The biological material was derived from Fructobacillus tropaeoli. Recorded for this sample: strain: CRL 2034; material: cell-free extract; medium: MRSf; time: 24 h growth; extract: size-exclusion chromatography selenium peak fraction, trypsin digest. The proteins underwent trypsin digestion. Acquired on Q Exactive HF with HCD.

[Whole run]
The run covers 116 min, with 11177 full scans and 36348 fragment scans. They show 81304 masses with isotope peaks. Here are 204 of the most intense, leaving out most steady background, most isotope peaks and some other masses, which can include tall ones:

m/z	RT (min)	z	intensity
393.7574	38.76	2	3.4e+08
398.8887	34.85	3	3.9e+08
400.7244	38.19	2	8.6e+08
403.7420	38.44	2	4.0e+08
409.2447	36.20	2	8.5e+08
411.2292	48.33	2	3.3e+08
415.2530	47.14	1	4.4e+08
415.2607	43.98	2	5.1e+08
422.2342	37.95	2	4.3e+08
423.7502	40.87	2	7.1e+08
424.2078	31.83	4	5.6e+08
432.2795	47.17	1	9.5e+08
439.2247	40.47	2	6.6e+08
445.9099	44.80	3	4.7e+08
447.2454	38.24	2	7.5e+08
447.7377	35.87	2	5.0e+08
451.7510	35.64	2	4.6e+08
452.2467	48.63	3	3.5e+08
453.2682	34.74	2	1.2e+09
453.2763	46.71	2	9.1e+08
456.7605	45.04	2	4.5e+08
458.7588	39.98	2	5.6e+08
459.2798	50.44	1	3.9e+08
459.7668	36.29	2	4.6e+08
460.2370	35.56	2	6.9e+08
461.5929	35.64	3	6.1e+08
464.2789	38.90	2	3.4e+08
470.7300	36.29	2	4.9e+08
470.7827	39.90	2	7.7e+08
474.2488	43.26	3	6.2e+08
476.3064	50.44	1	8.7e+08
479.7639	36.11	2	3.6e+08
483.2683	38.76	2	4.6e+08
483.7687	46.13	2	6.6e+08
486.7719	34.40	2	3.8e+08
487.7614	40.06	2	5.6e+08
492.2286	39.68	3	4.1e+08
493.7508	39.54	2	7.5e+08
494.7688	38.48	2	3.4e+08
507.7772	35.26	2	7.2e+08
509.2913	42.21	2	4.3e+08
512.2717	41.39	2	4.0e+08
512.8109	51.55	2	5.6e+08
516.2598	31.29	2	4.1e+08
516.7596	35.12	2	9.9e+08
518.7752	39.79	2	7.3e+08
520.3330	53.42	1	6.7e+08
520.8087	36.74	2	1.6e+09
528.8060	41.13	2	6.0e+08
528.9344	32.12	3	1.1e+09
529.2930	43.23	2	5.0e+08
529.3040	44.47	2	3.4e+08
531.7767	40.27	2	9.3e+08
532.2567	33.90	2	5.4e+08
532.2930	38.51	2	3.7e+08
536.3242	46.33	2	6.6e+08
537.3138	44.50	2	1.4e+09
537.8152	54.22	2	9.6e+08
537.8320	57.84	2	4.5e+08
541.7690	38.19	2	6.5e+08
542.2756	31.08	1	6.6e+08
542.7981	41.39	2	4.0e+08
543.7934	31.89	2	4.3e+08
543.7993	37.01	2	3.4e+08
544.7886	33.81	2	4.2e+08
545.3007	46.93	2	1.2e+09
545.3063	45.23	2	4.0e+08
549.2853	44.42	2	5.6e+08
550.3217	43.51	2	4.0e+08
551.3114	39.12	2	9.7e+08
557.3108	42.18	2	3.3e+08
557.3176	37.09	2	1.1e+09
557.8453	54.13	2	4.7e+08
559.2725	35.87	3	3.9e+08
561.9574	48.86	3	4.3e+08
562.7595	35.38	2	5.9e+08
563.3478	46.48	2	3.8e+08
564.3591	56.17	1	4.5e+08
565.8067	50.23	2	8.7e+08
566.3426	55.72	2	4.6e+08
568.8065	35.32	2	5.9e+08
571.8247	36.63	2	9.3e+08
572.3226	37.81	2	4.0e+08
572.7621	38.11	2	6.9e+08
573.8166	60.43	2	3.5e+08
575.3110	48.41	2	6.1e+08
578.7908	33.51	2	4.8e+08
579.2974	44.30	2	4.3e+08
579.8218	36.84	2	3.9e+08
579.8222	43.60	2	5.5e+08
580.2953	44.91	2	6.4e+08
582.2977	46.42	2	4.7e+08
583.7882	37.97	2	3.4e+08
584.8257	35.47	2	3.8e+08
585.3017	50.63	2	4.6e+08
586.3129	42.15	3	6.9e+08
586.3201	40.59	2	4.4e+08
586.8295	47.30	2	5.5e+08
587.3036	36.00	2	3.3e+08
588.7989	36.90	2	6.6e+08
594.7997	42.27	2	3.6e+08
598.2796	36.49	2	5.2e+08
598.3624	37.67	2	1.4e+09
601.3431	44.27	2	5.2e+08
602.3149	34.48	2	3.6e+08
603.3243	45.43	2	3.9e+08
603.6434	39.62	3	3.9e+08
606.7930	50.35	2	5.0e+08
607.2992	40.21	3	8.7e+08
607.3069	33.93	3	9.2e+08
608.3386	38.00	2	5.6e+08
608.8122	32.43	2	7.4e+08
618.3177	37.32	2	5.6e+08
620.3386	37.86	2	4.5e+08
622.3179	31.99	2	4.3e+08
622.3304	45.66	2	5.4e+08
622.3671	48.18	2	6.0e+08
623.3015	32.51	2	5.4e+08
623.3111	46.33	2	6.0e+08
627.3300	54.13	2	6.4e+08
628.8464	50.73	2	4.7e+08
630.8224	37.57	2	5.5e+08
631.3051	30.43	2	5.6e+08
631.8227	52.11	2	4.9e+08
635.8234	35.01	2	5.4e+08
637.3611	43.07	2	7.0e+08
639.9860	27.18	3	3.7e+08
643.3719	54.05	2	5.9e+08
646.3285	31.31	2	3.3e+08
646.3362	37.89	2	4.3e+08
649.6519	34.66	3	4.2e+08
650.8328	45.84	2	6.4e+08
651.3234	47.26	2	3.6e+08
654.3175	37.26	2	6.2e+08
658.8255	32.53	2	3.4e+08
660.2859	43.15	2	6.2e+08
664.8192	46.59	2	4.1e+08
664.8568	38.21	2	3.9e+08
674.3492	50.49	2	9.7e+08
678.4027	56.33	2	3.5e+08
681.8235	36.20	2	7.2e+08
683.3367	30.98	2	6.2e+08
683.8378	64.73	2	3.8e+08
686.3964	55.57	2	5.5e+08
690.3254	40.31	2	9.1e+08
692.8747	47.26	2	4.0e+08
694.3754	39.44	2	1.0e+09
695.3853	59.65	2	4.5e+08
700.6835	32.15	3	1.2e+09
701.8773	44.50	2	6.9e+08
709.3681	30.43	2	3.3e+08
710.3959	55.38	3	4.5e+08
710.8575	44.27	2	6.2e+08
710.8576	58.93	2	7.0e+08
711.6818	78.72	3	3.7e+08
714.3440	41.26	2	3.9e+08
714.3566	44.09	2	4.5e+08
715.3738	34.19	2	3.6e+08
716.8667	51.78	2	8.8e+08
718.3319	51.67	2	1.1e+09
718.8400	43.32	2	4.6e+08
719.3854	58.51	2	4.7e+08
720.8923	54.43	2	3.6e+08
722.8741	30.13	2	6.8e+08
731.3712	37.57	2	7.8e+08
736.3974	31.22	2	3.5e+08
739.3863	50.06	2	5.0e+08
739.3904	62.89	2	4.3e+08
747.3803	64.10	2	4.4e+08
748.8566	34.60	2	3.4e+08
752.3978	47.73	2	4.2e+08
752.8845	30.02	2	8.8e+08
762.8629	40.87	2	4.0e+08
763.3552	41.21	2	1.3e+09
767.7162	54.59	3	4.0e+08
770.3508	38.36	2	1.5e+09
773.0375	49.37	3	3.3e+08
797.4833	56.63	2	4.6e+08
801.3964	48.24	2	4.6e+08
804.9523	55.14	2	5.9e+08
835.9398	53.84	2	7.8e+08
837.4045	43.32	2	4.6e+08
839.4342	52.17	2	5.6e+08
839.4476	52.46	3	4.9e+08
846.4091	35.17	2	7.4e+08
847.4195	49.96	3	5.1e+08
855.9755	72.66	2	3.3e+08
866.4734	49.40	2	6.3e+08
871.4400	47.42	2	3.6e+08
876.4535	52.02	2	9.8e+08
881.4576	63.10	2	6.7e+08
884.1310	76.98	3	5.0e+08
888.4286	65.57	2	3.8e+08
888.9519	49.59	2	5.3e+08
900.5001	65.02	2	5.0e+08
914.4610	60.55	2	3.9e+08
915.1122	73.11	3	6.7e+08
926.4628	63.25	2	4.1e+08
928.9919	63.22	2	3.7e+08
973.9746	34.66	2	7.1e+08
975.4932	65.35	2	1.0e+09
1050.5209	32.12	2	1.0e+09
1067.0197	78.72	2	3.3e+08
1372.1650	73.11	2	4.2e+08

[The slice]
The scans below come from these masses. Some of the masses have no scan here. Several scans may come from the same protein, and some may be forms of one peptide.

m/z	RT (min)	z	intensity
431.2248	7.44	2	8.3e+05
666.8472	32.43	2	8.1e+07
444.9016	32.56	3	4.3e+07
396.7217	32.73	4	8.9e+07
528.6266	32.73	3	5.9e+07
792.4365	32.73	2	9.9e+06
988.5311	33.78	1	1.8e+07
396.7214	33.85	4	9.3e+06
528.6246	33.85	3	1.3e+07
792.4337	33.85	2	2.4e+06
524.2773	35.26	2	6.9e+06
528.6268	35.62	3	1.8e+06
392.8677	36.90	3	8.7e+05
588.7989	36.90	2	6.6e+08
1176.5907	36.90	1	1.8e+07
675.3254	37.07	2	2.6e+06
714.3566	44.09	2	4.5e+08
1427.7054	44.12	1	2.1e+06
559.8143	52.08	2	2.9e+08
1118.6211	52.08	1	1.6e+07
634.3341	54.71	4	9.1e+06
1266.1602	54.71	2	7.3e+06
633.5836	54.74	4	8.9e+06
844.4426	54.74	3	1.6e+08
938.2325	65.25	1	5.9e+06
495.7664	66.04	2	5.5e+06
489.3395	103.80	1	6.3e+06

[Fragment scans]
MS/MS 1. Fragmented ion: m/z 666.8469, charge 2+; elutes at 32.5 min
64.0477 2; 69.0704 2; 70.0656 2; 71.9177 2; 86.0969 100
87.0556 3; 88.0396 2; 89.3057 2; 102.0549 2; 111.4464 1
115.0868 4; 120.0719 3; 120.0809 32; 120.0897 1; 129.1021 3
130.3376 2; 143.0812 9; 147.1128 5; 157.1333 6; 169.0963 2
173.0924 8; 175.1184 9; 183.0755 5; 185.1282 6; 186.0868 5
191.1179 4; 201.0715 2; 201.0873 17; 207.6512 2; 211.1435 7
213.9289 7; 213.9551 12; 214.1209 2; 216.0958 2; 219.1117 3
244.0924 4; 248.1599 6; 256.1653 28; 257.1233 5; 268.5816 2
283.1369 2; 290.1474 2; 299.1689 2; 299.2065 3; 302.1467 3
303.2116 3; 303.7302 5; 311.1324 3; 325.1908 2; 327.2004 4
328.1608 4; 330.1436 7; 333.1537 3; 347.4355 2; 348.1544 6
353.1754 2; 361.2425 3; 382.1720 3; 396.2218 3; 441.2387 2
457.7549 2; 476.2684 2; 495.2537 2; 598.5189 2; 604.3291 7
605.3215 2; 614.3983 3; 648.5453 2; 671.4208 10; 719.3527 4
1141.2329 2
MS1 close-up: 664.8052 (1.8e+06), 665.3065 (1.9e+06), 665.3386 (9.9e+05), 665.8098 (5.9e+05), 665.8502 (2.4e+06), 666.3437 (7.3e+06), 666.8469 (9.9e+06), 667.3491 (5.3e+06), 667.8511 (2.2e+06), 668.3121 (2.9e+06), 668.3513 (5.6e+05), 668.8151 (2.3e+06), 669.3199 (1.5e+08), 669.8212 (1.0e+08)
Annotation: y1 = 175.1184, y2 = 303.2116, y5 = 614.3983, y6 = 671.4208, y8 2+ = 457.7549, b2 = 201.0873, b3 = 348.1544, b2-H2O = 183.0755, b3-H2O = 330.1436, a1 = 102.0549, a2 = 173.0924, AN internal = 186.0868, AF-CO internal = 191.1179, NE-CO internal = 216.0958, AF internal = 219.1117, NE internal = 244.0924, AFA internal = 290.1474, FAN internal = 333.1537, immonium P = 70.0656, immonium L/I = 86.0969, immonium N = 87.0556, immonium F = 120.0809
Leading candidate: EAFANEGPTLKR 98%
From: Large ribosomal subunit protein uL22 (rplV, A0A3F3H3R2)

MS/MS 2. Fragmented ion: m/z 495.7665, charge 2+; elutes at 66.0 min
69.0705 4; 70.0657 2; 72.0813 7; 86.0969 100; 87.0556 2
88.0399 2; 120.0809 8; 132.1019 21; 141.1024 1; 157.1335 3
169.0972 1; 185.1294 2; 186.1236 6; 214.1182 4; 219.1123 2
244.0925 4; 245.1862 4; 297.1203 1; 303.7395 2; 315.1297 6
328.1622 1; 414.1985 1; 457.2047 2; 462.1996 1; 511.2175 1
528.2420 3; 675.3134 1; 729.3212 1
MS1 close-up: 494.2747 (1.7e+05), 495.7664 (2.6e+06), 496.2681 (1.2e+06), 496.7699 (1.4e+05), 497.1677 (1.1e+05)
Annotation: y1 = 132.1019, y2 = 245.1862, b2 = 214.1182, b3 = 328.1622, b4 = 457.2047, b5 = 528.2420, b6 = 675.3134, b5-NH3 = 511.2175, b7-NH3 = 729.3212, a1 = 87.0556, a2 = 186.1236, AI-CO internal = 157.1335, AI internal = 185.1294, AF internal = 219.1123, NE internal = 244.0925, NEA-H2O internal = 297.1203, NEA internal = 315.1297, VNEA internal = 414.1985, NEAF internal = 462.1996, immonium V = 72.0813, immonium L/I = 86.0969, immonium F = 120.0809
Leading candidate: NVNEAFAIL 99%
From: Large ribosomal subunit protein uL22 (rplV, A0A3F3H3R2)

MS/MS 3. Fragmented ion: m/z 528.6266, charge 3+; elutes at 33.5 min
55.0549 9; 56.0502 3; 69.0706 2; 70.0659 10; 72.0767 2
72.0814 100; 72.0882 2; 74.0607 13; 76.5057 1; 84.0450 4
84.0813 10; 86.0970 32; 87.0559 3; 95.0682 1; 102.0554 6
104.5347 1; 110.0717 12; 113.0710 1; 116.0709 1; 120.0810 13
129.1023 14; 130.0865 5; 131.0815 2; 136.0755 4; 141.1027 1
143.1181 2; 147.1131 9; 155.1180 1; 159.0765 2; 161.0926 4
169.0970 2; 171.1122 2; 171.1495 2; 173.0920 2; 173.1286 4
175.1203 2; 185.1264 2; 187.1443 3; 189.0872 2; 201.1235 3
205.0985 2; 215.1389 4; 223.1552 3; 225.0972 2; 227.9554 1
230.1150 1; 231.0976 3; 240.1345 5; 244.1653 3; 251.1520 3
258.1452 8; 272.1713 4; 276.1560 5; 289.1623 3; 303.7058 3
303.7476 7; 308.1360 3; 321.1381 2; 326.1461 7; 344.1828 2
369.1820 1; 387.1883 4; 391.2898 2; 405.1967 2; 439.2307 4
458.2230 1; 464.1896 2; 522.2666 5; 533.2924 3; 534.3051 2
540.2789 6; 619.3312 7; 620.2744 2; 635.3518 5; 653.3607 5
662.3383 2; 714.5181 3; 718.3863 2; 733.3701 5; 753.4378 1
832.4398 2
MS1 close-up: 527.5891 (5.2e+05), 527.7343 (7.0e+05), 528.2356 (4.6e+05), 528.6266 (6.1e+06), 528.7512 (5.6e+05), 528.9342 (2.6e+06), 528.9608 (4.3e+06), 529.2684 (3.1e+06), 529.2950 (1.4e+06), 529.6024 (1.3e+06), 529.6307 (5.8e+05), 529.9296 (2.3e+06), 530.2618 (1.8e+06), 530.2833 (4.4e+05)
Annotation: y1 = 147.1131, y1 2+ = 74.0607, y2 = 276.1560, y3 = 405.1967, y4 = 533.2924, y5 = 662.3383, y6 = 733.3701, y7 = 832.4398, b2 = 189.0872, b3 = 326.1461, b4 = 439.2307, b5 = 540.2789, b6 = 653.3607, y1-H2O = 129.1023, y1-NH3 = 130.0865, y2-H2O = 258.1452, y3-H2O = 387.1883, b3-H2O = 308.1360, b5-H2O = 522.2666, b6-H2O = 635.3518, a2 = 161.0926, VA-CO internal = 143.1181, VA internal = 171.1122, IT-CO internal = 187.1443, IT internal = 215.1389, HI-CO internal = 223.1552, SH internal = 225.0972, HI internal = 251.1520, AEKE internal = 458.2230, immonium V = 72.0814, immonium E-H2O = 84.0450, immonium K-NH3 = 84.0813, immonium L/I = 86.0970, immonium E = 102.0554, immonium H = 110.0717
Leading candidate: TSHITIVVAEKEEK 99%
From: Large ribosomal subunit protein uL22 (rplV, A0A3F3H3R2)

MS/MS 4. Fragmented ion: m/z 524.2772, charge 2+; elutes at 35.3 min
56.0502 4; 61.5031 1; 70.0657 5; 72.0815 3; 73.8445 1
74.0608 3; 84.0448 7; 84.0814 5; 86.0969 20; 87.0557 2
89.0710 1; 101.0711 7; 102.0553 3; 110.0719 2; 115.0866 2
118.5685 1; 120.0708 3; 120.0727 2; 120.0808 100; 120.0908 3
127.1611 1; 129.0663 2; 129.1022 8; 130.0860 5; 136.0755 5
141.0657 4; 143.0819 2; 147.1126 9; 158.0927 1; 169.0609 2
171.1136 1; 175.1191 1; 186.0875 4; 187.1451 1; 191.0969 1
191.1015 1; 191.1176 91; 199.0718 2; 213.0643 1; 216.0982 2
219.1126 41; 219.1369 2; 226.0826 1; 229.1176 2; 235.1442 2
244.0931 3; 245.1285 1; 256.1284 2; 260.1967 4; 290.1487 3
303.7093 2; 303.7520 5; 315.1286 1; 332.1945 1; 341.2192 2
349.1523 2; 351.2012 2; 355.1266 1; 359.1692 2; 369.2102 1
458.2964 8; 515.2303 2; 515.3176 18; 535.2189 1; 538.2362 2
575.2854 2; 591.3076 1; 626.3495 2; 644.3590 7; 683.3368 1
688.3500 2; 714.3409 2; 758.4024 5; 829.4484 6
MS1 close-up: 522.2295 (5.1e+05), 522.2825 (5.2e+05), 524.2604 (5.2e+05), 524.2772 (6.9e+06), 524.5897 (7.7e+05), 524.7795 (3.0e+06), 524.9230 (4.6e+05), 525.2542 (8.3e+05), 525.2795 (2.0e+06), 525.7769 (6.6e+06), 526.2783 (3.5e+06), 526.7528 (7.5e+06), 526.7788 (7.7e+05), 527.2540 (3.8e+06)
Annotation: y1 = 147.1126, y2 = 260.1967, y4 = 458.2964, y5 = 515.3176, y6 = 644.3590, y7 = 758.4024, b2 = 219.1126, b3 = 290.1487, y1-H2O = 129.1022, y1-NH3 = 130.0860, y6-H2O = 626.3495, a2 = 191.1176, AN-CO internal = 158.0927, AN internal = 186.0875, NE-CO internal = 216.0982, NE-H2O internal = 226.0826, NE internal = 244.0931, GPT internal = 256.1284, ANE internal = 315.1286, GPTL internal = 369.2102, immonium P = 70.0657, immonium T = 74.0608, immonium E-H2O = 84.0448, immonium K-NH3 = 84.0814, immonium L/I = 86.0969, immonium N = 87.0557, immonium E = 102.0553, immonium F = 120.0808
Leading candidate: AFANEGPTLK 99%
From: Large ribosomal subunit protein uL22 (rplV, A0A3F3H3R2)

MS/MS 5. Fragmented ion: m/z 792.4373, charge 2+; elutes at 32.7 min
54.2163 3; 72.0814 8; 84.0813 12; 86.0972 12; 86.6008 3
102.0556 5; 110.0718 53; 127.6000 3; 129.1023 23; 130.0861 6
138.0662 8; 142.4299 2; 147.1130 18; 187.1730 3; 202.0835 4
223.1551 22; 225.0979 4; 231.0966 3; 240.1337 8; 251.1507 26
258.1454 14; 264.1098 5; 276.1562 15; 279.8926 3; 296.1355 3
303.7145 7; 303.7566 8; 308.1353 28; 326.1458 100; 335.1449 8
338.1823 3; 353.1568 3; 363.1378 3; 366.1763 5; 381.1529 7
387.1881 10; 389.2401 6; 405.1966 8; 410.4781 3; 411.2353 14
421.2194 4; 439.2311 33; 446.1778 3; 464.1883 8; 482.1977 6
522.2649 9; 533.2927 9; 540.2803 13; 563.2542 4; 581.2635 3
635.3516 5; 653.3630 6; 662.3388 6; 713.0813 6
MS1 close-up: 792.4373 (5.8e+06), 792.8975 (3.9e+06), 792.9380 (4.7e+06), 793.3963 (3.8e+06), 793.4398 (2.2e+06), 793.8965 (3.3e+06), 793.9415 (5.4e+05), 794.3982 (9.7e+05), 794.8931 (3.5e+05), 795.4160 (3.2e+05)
Same neutral mass as scan 3, in a different charge state. Shared peaks include scan 3's b4, b5, b6, y1, y2, y3, y4 and y5.
Annotation: y1 = 147.1130, y2 = 276.1562, y3 = 405.1966, y4 = 533.2927, y5 = 662.3388, b3 = 326.1458, b4 = 439.2311, b5 = 540.2803, b6 = 653.3630, y1-H2O = 129.1023, y1-NH3 = 130.0861, y2-H2O = 258.1454, y3-H2O = 387.1881, b3-H2O = 308.1353, b4-H2O = 421.2194, b5-H2O = 522.2649, b6-H2O = 635.3516, a4 = 411.2353, HI-CO internal = 223.1551, SH internal = 225.0979, HI internal = 251.1507, SHI internal = 338.1823, immonium V = 72.0814, immonium K-NH3 = 84.0813, immonium L/I = 86.0972, immonium E = 102.0556, immonium H = 110.0718
Leading candidate: TSHITIVVAEKEEK 99%
From: Large ribosomal subunit protein uL22 (rplV, A0A3F3H3R2)

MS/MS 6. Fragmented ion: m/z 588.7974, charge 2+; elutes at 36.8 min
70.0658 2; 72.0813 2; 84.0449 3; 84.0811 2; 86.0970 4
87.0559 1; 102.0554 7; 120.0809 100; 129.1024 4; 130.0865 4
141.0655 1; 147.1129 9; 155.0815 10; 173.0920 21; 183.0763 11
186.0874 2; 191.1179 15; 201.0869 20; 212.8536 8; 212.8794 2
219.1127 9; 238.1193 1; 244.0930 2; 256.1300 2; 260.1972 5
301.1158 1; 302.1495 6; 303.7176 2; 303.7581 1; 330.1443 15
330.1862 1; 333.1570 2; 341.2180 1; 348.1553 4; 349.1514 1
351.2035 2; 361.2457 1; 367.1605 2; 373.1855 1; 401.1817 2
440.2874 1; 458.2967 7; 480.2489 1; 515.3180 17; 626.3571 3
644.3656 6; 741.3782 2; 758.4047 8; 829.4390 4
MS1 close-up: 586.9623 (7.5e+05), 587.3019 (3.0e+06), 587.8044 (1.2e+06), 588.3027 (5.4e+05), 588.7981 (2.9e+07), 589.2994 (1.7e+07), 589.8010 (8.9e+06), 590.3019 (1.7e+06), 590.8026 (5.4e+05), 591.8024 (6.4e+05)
Compared with scan 4, the neutral mass is about 129.04 Da heavier. The peaks in common include that scan's y1, y2, y4, y5, y6 and y7. Moved by the same mass: that scan's b2 to 348.1553 (b3 here).
Annotation: y1 = 147.1129, y2 = 260.1972, y3 = 361.2457, y4 = 458.2967, y5 = 515.3180, y6 = 644.3656, y7 = 758.4047, y8 = 829.4390, b2 = 201.0869, b3 = 348.1553, y1-H2O = 129.1024, y1-NH3 = 130.0865, y4-H2O = 440.2874, y6-H2O = 626.3571, y7-NH3 = 741.3782, y9-NH3 2+ = 480.2489, b2-H2O = 183.0763, b3-H2O = 330.1443, b4-H2O = 401.1817, a1 = 102.0554, a2 = 173.0920, GP internal = 155.0815, AN internal = 186.0874, AF-CO internal = 191.1179, AF internal = 219.1127, GPT-H2O internal = 238.1193, NE internal = 244.0930, GPT internal = 256.1300, NEG internal = 301.1158, FAN internal = 333.1570, immonium P = 70.0658, immonium E-H2O = 84.0449, immonium K-NH3 = 84.0811, immonium L/I = 86.0970, immonium N = 87.0559, immonium F = 120.0809
Leading candidate: EAFANEGPTLK 99%
From: Large ribosomal subunit protein uL22 (rplV, A0A3F3H3R2)

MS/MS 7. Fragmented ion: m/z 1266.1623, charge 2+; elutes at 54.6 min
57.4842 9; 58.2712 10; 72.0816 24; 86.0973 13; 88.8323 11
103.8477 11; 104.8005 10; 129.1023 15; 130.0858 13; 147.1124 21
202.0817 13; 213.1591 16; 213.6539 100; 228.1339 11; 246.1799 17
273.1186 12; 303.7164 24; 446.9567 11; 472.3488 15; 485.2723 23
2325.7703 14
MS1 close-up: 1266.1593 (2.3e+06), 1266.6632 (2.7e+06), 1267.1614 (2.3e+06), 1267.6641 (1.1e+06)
Annotation: y1 = 147.1124, y2 = 246.1799, y4 = 472.3488, b2 = 213.1591, b5 = 485.2723, y1-H2O = 129.1023, y1-NH3 = 130.0858, NSA internal = 273.1186, immonium V = 72.0816, immonium L/I = 86.0973
Leading candidate: VLNSAVANAENNFSLDREDLIVK 60%
From: Large ribosomal subunit protein uL22 (rplV, A0A3F3H3R2), if the peptide is right

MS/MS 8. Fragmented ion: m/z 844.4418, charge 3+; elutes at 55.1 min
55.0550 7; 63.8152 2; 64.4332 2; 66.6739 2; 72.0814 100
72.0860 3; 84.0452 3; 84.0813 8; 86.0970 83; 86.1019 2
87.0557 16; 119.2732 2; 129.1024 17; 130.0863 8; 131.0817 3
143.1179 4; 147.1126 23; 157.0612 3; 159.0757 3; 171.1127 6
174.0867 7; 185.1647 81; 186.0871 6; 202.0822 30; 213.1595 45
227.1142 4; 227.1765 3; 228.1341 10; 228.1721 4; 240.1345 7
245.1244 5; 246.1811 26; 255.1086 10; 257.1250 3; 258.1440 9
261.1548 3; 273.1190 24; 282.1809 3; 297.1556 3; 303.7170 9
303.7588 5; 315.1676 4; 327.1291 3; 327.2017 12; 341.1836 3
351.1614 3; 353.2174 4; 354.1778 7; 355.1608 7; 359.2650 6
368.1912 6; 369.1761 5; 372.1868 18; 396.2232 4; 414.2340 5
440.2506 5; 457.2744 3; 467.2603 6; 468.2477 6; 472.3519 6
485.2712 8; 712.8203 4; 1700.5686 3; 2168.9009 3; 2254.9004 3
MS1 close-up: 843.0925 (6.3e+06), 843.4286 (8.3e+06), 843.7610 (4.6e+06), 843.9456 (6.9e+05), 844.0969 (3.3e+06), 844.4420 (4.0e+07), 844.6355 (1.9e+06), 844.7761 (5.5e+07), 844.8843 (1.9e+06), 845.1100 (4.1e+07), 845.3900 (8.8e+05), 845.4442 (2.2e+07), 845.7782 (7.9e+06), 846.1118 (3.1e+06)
Annotation: y1 = 147.1126, y2 = 246.1811, y3 = 359.2650, y4 = 472.3519, b2 = 213.1595, b3 = 327.2017, b4 = 414.2340, b5 = 485.2712, y1-H2O = 129.1024, y1-NH3 = 130.0863, y2-H2O = 228.1721, b4-H2O = 396.2232, b5-H2O = 467.2603, b5-NH3 = 468.2477, a2 = 185.1647, a5 = 457.2744, SA-CO internal = 131.0817, AV-CO internal = 143.1179, SA internal = 159.0757, AV internal = 171.1127, NS-CO internal = 174.0867, AN internal = 186.0871, NS internal = 202.0822, LI internal = 227.1765, LN internal = 228.1341, SAV-H2O internal = 240.1345, NSA-H2O internal = 255.1086, ANA internal = 257.1250, SAV internal = 258.1440, NSA internal = 273.1190, LNS-H2O internal = 297.1556, LNS internal = 315.1676, NSAV internal = 372.1868, immonium V = 72.0814, immonium E-H2O = 84.0452, immonium K-NH3 = 84.0813, immonium L/I = 86.0970, immonium N = 87.0557
Leading candidate: VLNSAVANAENNFSLDREDLIVK 90%
From: Large ribosomal subunit protein uL22 (rplV, A0A3F3H3R2)

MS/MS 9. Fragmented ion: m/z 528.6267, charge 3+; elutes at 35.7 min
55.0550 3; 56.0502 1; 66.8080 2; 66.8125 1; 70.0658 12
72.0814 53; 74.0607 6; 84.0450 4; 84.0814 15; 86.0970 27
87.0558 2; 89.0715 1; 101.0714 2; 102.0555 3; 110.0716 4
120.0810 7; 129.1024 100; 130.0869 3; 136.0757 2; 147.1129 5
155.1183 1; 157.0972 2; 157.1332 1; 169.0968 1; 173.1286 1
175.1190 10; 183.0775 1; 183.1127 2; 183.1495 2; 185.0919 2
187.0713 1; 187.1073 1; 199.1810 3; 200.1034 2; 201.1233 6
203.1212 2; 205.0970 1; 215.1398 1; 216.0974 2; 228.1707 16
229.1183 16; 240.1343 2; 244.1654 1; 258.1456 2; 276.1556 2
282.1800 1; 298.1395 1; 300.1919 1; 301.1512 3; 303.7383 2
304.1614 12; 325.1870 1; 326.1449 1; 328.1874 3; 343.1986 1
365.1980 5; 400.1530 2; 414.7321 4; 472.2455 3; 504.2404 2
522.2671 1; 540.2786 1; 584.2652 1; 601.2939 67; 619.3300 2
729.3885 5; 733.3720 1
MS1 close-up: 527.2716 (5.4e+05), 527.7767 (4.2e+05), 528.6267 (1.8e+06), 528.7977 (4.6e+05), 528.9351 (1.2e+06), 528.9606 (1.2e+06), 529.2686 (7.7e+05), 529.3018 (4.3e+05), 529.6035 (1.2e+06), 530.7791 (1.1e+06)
Same precursor as scan 3, but 2 min later. Shared peaks include that scan's b3, b5, y1, y1 2+, y2 and y6.
Annotation: y1 = 147.1129, y1 2+ = 74.0607, y2 = 276.1556, y6 = 733.3720, b3 = 326.1449, b5 = 540.2786, y1-H2O = 129.1024, y1-NH3 = 130.0869, y2-H2O = 258.1456, b5-H2O = 522.2671, immonium V = 72.0814, immonium E-H2O = 84.0450, immonium K-NH3 = 84.0814, immonium L/I = 86.0970, immonium E = 102.0555, immonium H = 110.0716
Leading candidate: TSHITIVVAEKEEK 90%
From: Large ribosomal subunit protein uL22 (rplV, A0A3F3H3R2)

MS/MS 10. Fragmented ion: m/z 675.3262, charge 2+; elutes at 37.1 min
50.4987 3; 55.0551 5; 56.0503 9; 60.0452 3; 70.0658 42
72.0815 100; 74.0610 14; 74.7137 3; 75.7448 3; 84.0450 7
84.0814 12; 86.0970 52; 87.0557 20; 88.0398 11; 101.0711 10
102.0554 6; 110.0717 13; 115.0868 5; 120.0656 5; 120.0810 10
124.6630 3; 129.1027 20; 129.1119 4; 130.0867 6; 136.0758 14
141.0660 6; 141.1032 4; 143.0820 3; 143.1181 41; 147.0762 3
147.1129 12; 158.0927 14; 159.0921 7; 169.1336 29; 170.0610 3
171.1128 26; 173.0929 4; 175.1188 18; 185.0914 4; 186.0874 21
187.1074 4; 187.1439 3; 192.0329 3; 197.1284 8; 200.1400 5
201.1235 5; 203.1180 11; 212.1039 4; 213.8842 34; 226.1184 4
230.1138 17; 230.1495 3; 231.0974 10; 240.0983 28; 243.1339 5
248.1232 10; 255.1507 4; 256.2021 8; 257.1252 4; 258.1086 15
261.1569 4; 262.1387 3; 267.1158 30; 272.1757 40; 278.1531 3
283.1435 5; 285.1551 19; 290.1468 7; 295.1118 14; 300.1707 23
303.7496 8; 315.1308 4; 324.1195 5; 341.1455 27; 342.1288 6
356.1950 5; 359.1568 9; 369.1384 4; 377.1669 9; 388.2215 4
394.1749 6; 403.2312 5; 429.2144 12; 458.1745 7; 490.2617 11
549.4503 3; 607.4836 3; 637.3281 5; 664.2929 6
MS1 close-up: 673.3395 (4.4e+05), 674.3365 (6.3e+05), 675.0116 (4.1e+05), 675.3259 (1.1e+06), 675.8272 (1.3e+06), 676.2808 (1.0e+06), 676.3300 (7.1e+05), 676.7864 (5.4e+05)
Annotation: y1 = 175.1188, y2 = 290.1468, y3 = 403.2312, y4 = 490.2617, y5 = 637.3281, b2 = 171.1128, b3 = 285.1551, b4 = 356.1950, y1-NH3 = 158.0927, a2 = 143.1181, ANA internal = 257.1252, NAE internal = 315.1308, immonium S = 60.0452, immonium V = 72.0815, immonium E-H2O = 84.0450, immonium L/I = 86.0970, immonium N = 87.0557, immonium D = 88.0398, immonium E = 102.0554, immonium F = 120.0810, immonium R = 129.1119
Leading candidate: VANAENNFSLDR 80%
From: Large ribosomal subunit protein uL22 (rplV, A0A3F3H3R2), if the peptide is right

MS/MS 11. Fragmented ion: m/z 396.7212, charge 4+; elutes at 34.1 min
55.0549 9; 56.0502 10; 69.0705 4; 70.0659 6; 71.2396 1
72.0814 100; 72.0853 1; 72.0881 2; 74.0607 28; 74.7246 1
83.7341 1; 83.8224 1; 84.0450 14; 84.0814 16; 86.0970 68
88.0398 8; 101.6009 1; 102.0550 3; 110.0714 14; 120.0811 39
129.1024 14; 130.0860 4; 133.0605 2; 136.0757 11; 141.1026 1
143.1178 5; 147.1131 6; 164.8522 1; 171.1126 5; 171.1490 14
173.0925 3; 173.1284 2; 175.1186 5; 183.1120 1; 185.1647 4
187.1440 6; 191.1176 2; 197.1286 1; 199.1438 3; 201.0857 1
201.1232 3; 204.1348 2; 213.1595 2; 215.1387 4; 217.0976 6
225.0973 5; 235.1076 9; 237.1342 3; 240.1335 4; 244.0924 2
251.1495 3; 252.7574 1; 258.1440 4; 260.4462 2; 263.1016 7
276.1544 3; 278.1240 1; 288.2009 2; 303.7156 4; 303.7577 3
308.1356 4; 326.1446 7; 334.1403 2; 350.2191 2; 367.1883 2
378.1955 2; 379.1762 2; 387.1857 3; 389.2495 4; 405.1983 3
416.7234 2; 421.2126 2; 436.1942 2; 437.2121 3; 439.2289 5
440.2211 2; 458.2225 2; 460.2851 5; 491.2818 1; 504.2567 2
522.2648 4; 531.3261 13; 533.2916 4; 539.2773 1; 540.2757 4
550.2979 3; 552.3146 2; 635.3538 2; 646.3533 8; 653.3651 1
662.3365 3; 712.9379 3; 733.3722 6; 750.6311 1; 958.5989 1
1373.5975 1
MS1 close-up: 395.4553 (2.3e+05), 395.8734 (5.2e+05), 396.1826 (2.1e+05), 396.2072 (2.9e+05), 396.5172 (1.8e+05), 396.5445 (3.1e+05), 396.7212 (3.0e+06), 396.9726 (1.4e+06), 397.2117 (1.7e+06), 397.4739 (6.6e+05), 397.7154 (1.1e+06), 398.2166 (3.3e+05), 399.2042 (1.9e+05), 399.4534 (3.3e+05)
Same neutral mass as scan 3, at another charge. Recurring here: that scan's b6, y1, y1 2+, y2, y3, y4, y5 and y6.
Annotation: y1 = 147.1131, y1 2+ = 74.0607, y2 = 276.1544, y3 = 405.1983, y4 = 533.2916, y5 = 662.3365, y6 = 733.3722, y6 2+ = 367.1883, y7 2+ = 416.7234, b3 = 326.1446, b4 = 439.2289, b5 = 540.2757, b6 = 653.3651, y1-H2O = 129.1024, y1-NH3 = 130.0860, y2-H2O = 258.1440, y3-H2O = 387.1857, b3-H2O = 308.1356, b4-H2O = 421.2126, b5-H2O = 522.2648, b6-H2O = 635.3538, b12-NH3 2+ = 646.3533, VA-CO internal = 143.1178, VA internal = 171.1126, VV-CO internal = 171.1490, AE-CO internal = 173.0925, IV-CO internal = 185.1647, IT-CO internal = 187.1440, IT-H2O internal = 197.1286, VV internal = 199.1438, AE internal = 201.0857, IV internal = 213.1595, IT internal = 215.1387, SH internal = 225.0973, HI internal = 251.1495, AEKE internal = 458.2225, immonium V = 72.0814, immonium E-H2O = 84.0450, immonium K-NH3 = 84.0814, immonium L/I = 86.0970, immonium E = 102.0550, immonium H = 110.0714
Leading candidate: TSHITIVVAEKEEK 99%
From: Large ribosomal subunit protein uL22 (rplV, A0A3F3H3R2)
Looks chimeric with: FDAATIR/2 at m/z 397.21, with y1 = 175.1186, b2 = 263.1016, y2 = 288.2009, b3 = 334.1403, y3 = 389.2495, y4 = 460.2851, y5 = 531.3261

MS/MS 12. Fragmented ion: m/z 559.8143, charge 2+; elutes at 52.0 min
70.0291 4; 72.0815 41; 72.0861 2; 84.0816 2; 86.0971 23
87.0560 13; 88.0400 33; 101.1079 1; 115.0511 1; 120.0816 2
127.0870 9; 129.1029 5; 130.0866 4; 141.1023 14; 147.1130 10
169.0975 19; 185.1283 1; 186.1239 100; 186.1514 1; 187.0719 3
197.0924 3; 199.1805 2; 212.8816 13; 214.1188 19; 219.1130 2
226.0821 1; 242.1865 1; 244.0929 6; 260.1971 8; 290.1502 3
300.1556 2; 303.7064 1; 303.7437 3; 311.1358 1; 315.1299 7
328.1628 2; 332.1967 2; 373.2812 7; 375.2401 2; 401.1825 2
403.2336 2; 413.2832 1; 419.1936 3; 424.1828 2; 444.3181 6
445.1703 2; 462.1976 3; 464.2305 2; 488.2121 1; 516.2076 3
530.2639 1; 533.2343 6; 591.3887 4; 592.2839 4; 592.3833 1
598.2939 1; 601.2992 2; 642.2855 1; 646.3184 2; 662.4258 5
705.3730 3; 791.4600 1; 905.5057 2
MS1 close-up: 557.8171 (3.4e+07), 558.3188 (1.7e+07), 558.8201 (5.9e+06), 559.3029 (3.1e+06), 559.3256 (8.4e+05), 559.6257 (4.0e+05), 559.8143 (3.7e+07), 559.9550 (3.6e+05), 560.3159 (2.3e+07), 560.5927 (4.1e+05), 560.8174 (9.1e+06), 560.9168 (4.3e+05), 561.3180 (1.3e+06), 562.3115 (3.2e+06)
Compared with scan 2, the neutral mass is about 128.10 Da heavier. Shared peaks include that scan's b2 and b3. Moved by the same mass: scan 2's y1 to 260.1971 (y2 here), y2 to 373.2812 (y3 here).
Annotation: y1 = 147.1130, y2 = 260.1971, y3 = 373.2812, y4 = 444.3181, y5 = 591.3887, y6 = 662.4258, y7 = 791.4600, y8 = 905.5057, b2 = 214.1188, b3 = 328.1628, y1-H2O = 129.1029, y1-NH3 = 130.0866, y2-H2O = 242.1865, b2-NH3 = 197.0924, b3-NH3 = 311.1358, a1 = 87.0560, a2 = 186.1239, AI internal = 185.1283, AF internal = 219.1130, NE-H2O internal = 226.0821, NE internal = 244.0929, AFA internal = 290.1502, NEA internal = 315.1299, FAI internal = 332.1967, AFAI internal = 403.2336, EAFA internal = 419.1936, NEAF internal = 462.1976, immonium V = 72.0815, immonium K-NH3 = 84.0816, immonium L/I = 86.0971, immonium K = 101.1079, immonium F = 120.0816
Leading candidate: NVNEAFAILK 99%
From: Large ribosomal subunit protein uL22 (rplV, A0A3F3H3R2)

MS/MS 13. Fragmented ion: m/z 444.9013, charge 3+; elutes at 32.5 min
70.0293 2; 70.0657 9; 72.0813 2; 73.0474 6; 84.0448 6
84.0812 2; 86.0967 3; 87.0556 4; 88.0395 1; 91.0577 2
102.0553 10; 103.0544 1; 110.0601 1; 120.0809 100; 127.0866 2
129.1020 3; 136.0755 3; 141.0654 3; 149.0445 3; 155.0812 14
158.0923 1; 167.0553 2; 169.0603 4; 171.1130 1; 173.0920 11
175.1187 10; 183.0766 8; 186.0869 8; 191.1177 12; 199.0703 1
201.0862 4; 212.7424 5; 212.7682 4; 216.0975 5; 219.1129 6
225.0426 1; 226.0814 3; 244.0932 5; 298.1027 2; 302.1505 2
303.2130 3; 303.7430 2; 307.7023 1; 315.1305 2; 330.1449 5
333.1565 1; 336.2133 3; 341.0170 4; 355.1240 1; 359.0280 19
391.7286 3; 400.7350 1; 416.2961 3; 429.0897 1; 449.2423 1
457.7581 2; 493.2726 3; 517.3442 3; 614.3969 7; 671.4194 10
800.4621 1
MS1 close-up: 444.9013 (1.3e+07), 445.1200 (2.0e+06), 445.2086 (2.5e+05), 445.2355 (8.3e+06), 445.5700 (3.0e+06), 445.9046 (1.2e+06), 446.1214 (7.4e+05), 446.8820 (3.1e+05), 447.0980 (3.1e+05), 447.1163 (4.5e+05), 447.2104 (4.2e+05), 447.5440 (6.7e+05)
Same neutral mass as scan 1, in a different charge state and at about the same time. The peaks in common include scan 1's b2, y1, y2, y5, y6 and y8 2+.
Annotation: y1 = 175.1187, y2 = 303.2130, y3 = 416.2961, y4 = 517.3442, y5 = 614.3969, y5 2+ = 307.7023, y6 = 671.4194, y6 2+ = 336.2133, y7 = 800.4621, y7 2+ = 400.7350, y8 2+ = 457.7581, y9 2+ = 493.2726, b2 = 201.0862, y1-NH3 = 158.0923, y7-H2O 2+ = 391.7286, y8-NH3 2+ = 449.2423, b2-H2O = 183.0766, b3-H2O = 330.1449, a1 = 102.0553, a2 = 173.0920, GP-CO internal = 127.0866, GP internal = 155.0812, AN internal = 186.0869, AF-CO internal = 191.1177, NE-CO internal = 216.0975, AF internal = 219.1129, NE-H2O internal = 226.0814, NE internal = 244.0932, ANE internal = 315.1305, FAN internal = 333.1565, immonium P = 70.0657, immonium E-H2O = 84.0448, immonium K-NH3 = 84.0812, immonium L/I = 86.0967, immonium N = 87.0556, immonium F = 120.0809
Leading candidate: EAFANEGPTLKR 99%
From: Large ribosomal subunit protein uL22 (rplV, A0A3F3H3R2)

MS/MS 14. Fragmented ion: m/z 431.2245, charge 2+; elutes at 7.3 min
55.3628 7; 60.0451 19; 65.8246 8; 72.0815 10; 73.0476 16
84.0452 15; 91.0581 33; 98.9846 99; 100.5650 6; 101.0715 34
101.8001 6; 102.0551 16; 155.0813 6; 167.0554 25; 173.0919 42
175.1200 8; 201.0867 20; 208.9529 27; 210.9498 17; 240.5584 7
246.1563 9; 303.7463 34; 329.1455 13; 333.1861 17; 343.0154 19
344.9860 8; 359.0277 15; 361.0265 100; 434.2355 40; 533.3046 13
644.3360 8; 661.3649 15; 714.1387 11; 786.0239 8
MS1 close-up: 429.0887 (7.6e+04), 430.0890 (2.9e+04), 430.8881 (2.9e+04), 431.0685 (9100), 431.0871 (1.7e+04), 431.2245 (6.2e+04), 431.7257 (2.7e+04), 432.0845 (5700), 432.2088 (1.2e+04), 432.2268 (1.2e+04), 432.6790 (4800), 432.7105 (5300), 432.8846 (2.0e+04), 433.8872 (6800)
Annotation: y1 = 175.1200, y2 = 246.1563, y3 = 333.1861, y4 = 434.2355, y5 = 533.3046, y6 = 661.3649, b2 = 201.0867, b3 = 329.1455, y6-NH3 = 644.3360, a2 = 173.0919, immonium S = 60.0451, immonium V = 72.0815, immonium E-H2O = 84.0452, immonium Q = 101.0715, immonium E = 102.0551
Leading candidate: AEQVTSAR 99%
From: Large ribosomal subunit protein uL22 (rplV, A0A3F3H3R2)

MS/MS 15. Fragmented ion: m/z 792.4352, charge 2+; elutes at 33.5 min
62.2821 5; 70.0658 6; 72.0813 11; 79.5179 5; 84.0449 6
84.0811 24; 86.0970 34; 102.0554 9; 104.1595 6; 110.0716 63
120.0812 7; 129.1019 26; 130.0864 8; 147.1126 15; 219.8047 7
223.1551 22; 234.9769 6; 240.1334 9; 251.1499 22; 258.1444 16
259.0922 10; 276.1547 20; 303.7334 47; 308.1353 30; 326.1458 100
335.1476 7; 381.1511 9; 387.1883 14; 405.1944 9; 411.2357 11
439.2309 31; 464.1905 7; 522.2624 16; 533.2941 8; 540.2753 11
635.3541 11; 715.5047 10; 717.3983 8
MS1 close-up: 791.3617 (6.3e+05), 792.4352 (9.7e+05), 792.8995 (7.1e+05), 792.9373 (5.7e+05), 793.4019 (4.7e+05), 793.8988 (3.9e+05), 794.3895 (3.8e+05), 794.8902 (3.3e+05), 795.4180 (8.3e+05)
The same neutral mass as scan 11, at another charge. Recurring here: scan 11's b3, b4, b5, y1, y2, y3 and y4.
Annotation: y1 = 147.1126, y2 = 276.1547, y3 = 405.1944, y4 = 533.2941, b3 = 326.1458, b4 = 439.2309, b5 = 540.2753, y1-H2O = 129.1019, y1-NH3 = 130.0864, y2-H2O = 258.1444, y3-H2O = 387.1883, b3-H2O = 308.1353, b5-H2O = 522.2624, b6-H2O = 635.3541, a4 = 411.2357, HI-CO internal = 223.1551, HI internal = 251.1499, EE internal = 259.0922, immonium V = 72.0813, immonium E-H2O = 84.0449, immonium K-NH3 = 84.0811, immonium L/I = 86.0970, immonium E = 102.0554, immonium H = 110.0716
Leading candidate: TSHITIVVAEKEEK 99%
From: Large ribosomal subunit protein uL22 (rplV, A0A3F3H3R2)

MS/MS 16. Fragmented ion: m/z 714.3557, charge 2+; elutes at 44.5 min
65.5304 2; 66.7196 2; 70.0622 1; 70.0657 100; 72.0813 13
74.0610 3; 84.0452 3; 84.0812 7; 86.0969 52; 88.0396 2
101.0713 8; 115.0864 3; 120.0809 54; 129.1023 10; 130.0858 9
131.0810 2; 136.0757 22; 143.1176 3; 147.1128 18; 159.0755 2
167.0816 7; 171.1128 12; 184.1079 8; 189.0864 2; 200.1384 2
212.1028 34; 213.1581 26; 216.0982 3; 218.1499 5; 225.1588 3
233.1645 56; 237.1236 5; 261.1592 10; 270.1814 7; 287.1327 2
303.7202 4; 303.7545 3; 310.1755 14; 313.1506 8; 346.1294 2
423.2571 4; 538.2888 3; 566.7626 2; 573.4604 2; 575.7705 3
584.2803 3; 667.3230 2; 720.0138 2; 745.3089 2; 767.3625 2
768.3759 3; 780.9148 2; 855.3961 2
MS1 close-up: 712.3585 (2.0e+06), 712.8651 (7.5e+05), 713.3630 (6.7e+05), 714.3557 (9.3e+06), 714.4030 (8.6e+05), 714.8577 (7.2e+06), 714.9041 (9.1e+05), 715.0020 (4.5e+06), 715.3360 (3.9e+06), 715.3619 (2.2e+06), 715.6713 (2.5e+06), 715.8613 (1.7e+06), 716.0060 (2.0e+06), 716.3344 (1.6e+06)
Annotation: y1 = 147.1128, y2 = 310.1755, y3 = 423.2571, y4 = 538.2888, y5 = 667.3230, y6 = 768.3759, y7 = 855.3961, y10 2+ = 584.2803, b2 = 261.1592, y1-H2O = 129.1023, y1-NH3 = 130.0858, y10-NH3 2+ = 575.7705, a2 = 233.1645, PN-CO internal = 184.1079, TS internal = 189.0864, PN internal = 212.1028, NT internal = 216.0982, PNT internal = 313.1506, immonium P = 70.0657, immonium T = 74.0610, immonium E-H2O = 84.0452, immonium K-NH3 = 84.0812, immonium L/I = 86.0969, immonium D = 88.0396, immonium F = 120.0809, immonium Y = 136.0757
Leading candidate: FLPNTSTEDIYK 99%
From: Large ribosomal subunit protein uL22 (rplV, A0A3F3H3R2)

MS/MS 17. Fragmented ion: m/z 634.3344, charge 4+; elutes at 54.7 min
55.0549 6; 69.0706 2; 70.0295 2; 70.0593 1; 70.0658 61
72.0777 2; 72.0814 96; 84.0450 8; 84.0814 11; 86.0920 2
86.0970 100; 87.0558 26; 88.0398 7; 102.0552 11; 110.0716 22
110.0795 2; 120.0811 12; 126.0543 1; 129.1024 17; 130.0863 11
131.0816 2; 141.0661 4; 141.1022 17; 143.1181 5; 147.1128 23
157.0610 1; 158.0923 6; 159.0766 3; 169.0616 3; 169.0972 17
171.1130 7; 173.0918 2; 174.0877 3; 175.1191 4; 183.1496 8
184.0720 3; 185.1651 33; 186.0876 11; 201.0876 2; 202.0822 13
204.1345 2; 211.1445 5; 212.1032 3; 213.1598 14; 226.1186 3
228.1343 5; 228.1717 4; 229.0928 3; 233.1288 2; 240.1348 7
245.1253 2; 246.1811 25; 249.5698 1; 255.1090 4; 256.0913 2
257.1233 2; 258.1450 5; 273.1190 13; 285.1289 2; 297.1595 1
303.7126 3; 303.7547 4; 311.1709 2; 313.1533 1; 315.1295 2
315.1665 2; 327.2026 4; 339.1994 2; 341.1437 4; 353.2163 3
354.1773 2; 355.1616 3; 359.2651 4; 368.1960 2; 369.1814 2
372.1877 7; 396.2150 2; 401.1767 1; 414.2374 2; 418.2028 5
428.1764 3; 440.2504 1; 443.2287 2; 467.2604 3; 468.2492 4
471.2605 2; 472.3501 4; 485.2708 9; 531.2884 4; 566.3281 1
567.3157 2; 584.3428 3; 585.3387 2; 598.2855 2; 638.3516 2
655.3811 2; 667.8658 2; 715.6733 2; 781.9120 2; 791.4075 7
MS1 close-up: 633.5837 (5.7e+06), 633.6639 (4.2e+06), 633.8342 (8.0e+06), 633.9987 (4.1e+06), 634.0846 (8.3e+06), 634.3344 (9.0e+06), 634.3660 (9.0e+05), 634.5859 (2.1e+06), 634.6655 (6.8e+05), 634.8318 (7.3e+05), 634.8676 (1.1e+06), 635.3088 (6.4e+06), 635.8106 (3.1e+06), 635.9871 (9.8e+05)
Annotation: y1 = 147.1128, y2 = 246.1811, y3 = 359.2651, y4 = 472.3501, y11 2+ = 667.8658, y13 2+ = 781.9120, b2 = 213.1598, b3 = 327.2026, b4 = 414.2374, b5 = 485.2708, b6 = 584.3428, b7 = 655.3811, y1-H2O = 129.1024, y1-NH3 = 130.0863, y2-H2O = 228.1717, b5-H2O = 467.2604, b5-NH3 = 468.2492, b6-H2O = 566.3281, b6-NH3 = 567.3157, b7-NH3 = 638.3516, a2 = 185.1651, SA-CO internal = 131.0816, SA-H2O internal = 141.0661, AV-CO internal = 143.1181, AN-CO internal = 158.0923, SA internal = 159.0766, AV internal = 171.1130, AE-CO internal = 173.0918, NS-CO internal = 174.0877, NS-H2O internal = 184.0720, AN internal = 186.0876, AE internal = 201.0876, NS internal = 202.0822, LN internal = 228.1343, NN internal = 229.0928, SAV-H2O internal = 240.1348, NSA-H2O internal = 255.1090, ANA internal = 257.1233, SAV internal = 258.1450, NSA internal = 273.1190, NAE internal = 315.1295, LNS internal = 315.1665, NSAV internal = 372.1877, DRE internal = 401.1767, immonium V = 72.0814, immonium E-H2O = 84.0450, immonium K-NH3 = 84.0814, immonium L/I = 86.0970, immonium N = 87.0558, immonium D = 88.0398, immonium E = 102.0552, immonium F = 120.0811
Leading candidate: VLNSAVANAENNFSLDREDLIVK as its M+3 isotope 95%
From: Large ribosomal subunit protein uL22 (rplV, A0A3F3H3R2)

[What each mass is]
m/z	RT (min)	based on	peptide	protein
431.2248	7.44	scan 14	AEQVTSAR	rplV
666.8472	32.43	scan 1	EAFANEGPTLKR	rplV
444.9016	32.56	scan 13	EAFANEGPTLKR	rplV
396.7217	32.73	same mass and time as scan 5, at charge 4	TSHITIVVAEKEEK	rplV
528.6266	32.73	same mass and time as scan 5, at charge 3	TSHITIVVAEKEEK	rplV
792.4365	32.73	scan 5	TSHITIVVAEKEEK	rplV
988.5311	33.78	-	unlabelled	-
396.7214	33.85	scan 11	TSHITIVVAEKEEK	rplV
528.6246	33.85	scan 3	TSHITIVVAEKEEK	rplV
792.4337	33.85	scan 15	TSHITIVVAEKEEK	rplV
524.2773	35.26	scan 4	AFANEGPTLK	rplV
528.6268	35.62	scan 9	TSHITIVVAEKEEK	rplV
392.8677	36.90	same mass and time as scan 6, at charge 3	EAFANEGPTLK	rplV
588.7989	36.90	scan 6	EAFANEGPTLK	rplV
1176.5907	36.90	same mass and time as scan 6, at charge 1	EAFANEGPTLK	rplV
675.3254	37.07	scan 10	VANAENNFSLDR (uncertain)	rplV, if the peptide is right
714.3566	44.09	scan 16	FLPNTSTEDIYK	rplV
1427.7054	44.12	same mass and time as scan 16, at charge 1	FLPNTSTEDIYK	rplV
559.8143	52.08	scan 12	NVNEAFAILK	rplV
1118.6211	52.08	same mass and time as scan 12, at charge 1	NVNEAFAILK	rplV
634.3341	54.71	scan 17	VLNSAVANAENNFSLDREDLIVK as its M+3 isotope	rplV
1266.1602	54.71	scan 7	VLNSAVANAENNFSLDREDLIVK (uncertain)	rplV, if the peptide is right
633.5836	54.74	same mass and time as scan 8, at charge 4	VLNSAVANAENNFSLDREDLIVK	rplV
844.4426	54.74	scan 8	VLNSAVANAENNFSLDREDLIVK	rplV
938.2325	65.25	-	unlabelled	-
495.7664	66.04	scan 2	NVNEAFAIL	rplV
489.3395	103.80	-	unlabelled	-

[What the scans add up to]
- Scans 1, 2, 3, 4, 5, 6, 8, 9, 11, 12, 13, 14, 15, 16 and 17: 9 peptides of Large ribosomal subunit protein uL22 (rplV, A0A3F3H3R2). These scans cover residues 2-9, 33-89 and 105-118 of its 118 residues. Scans 7 and 10 may belong here too.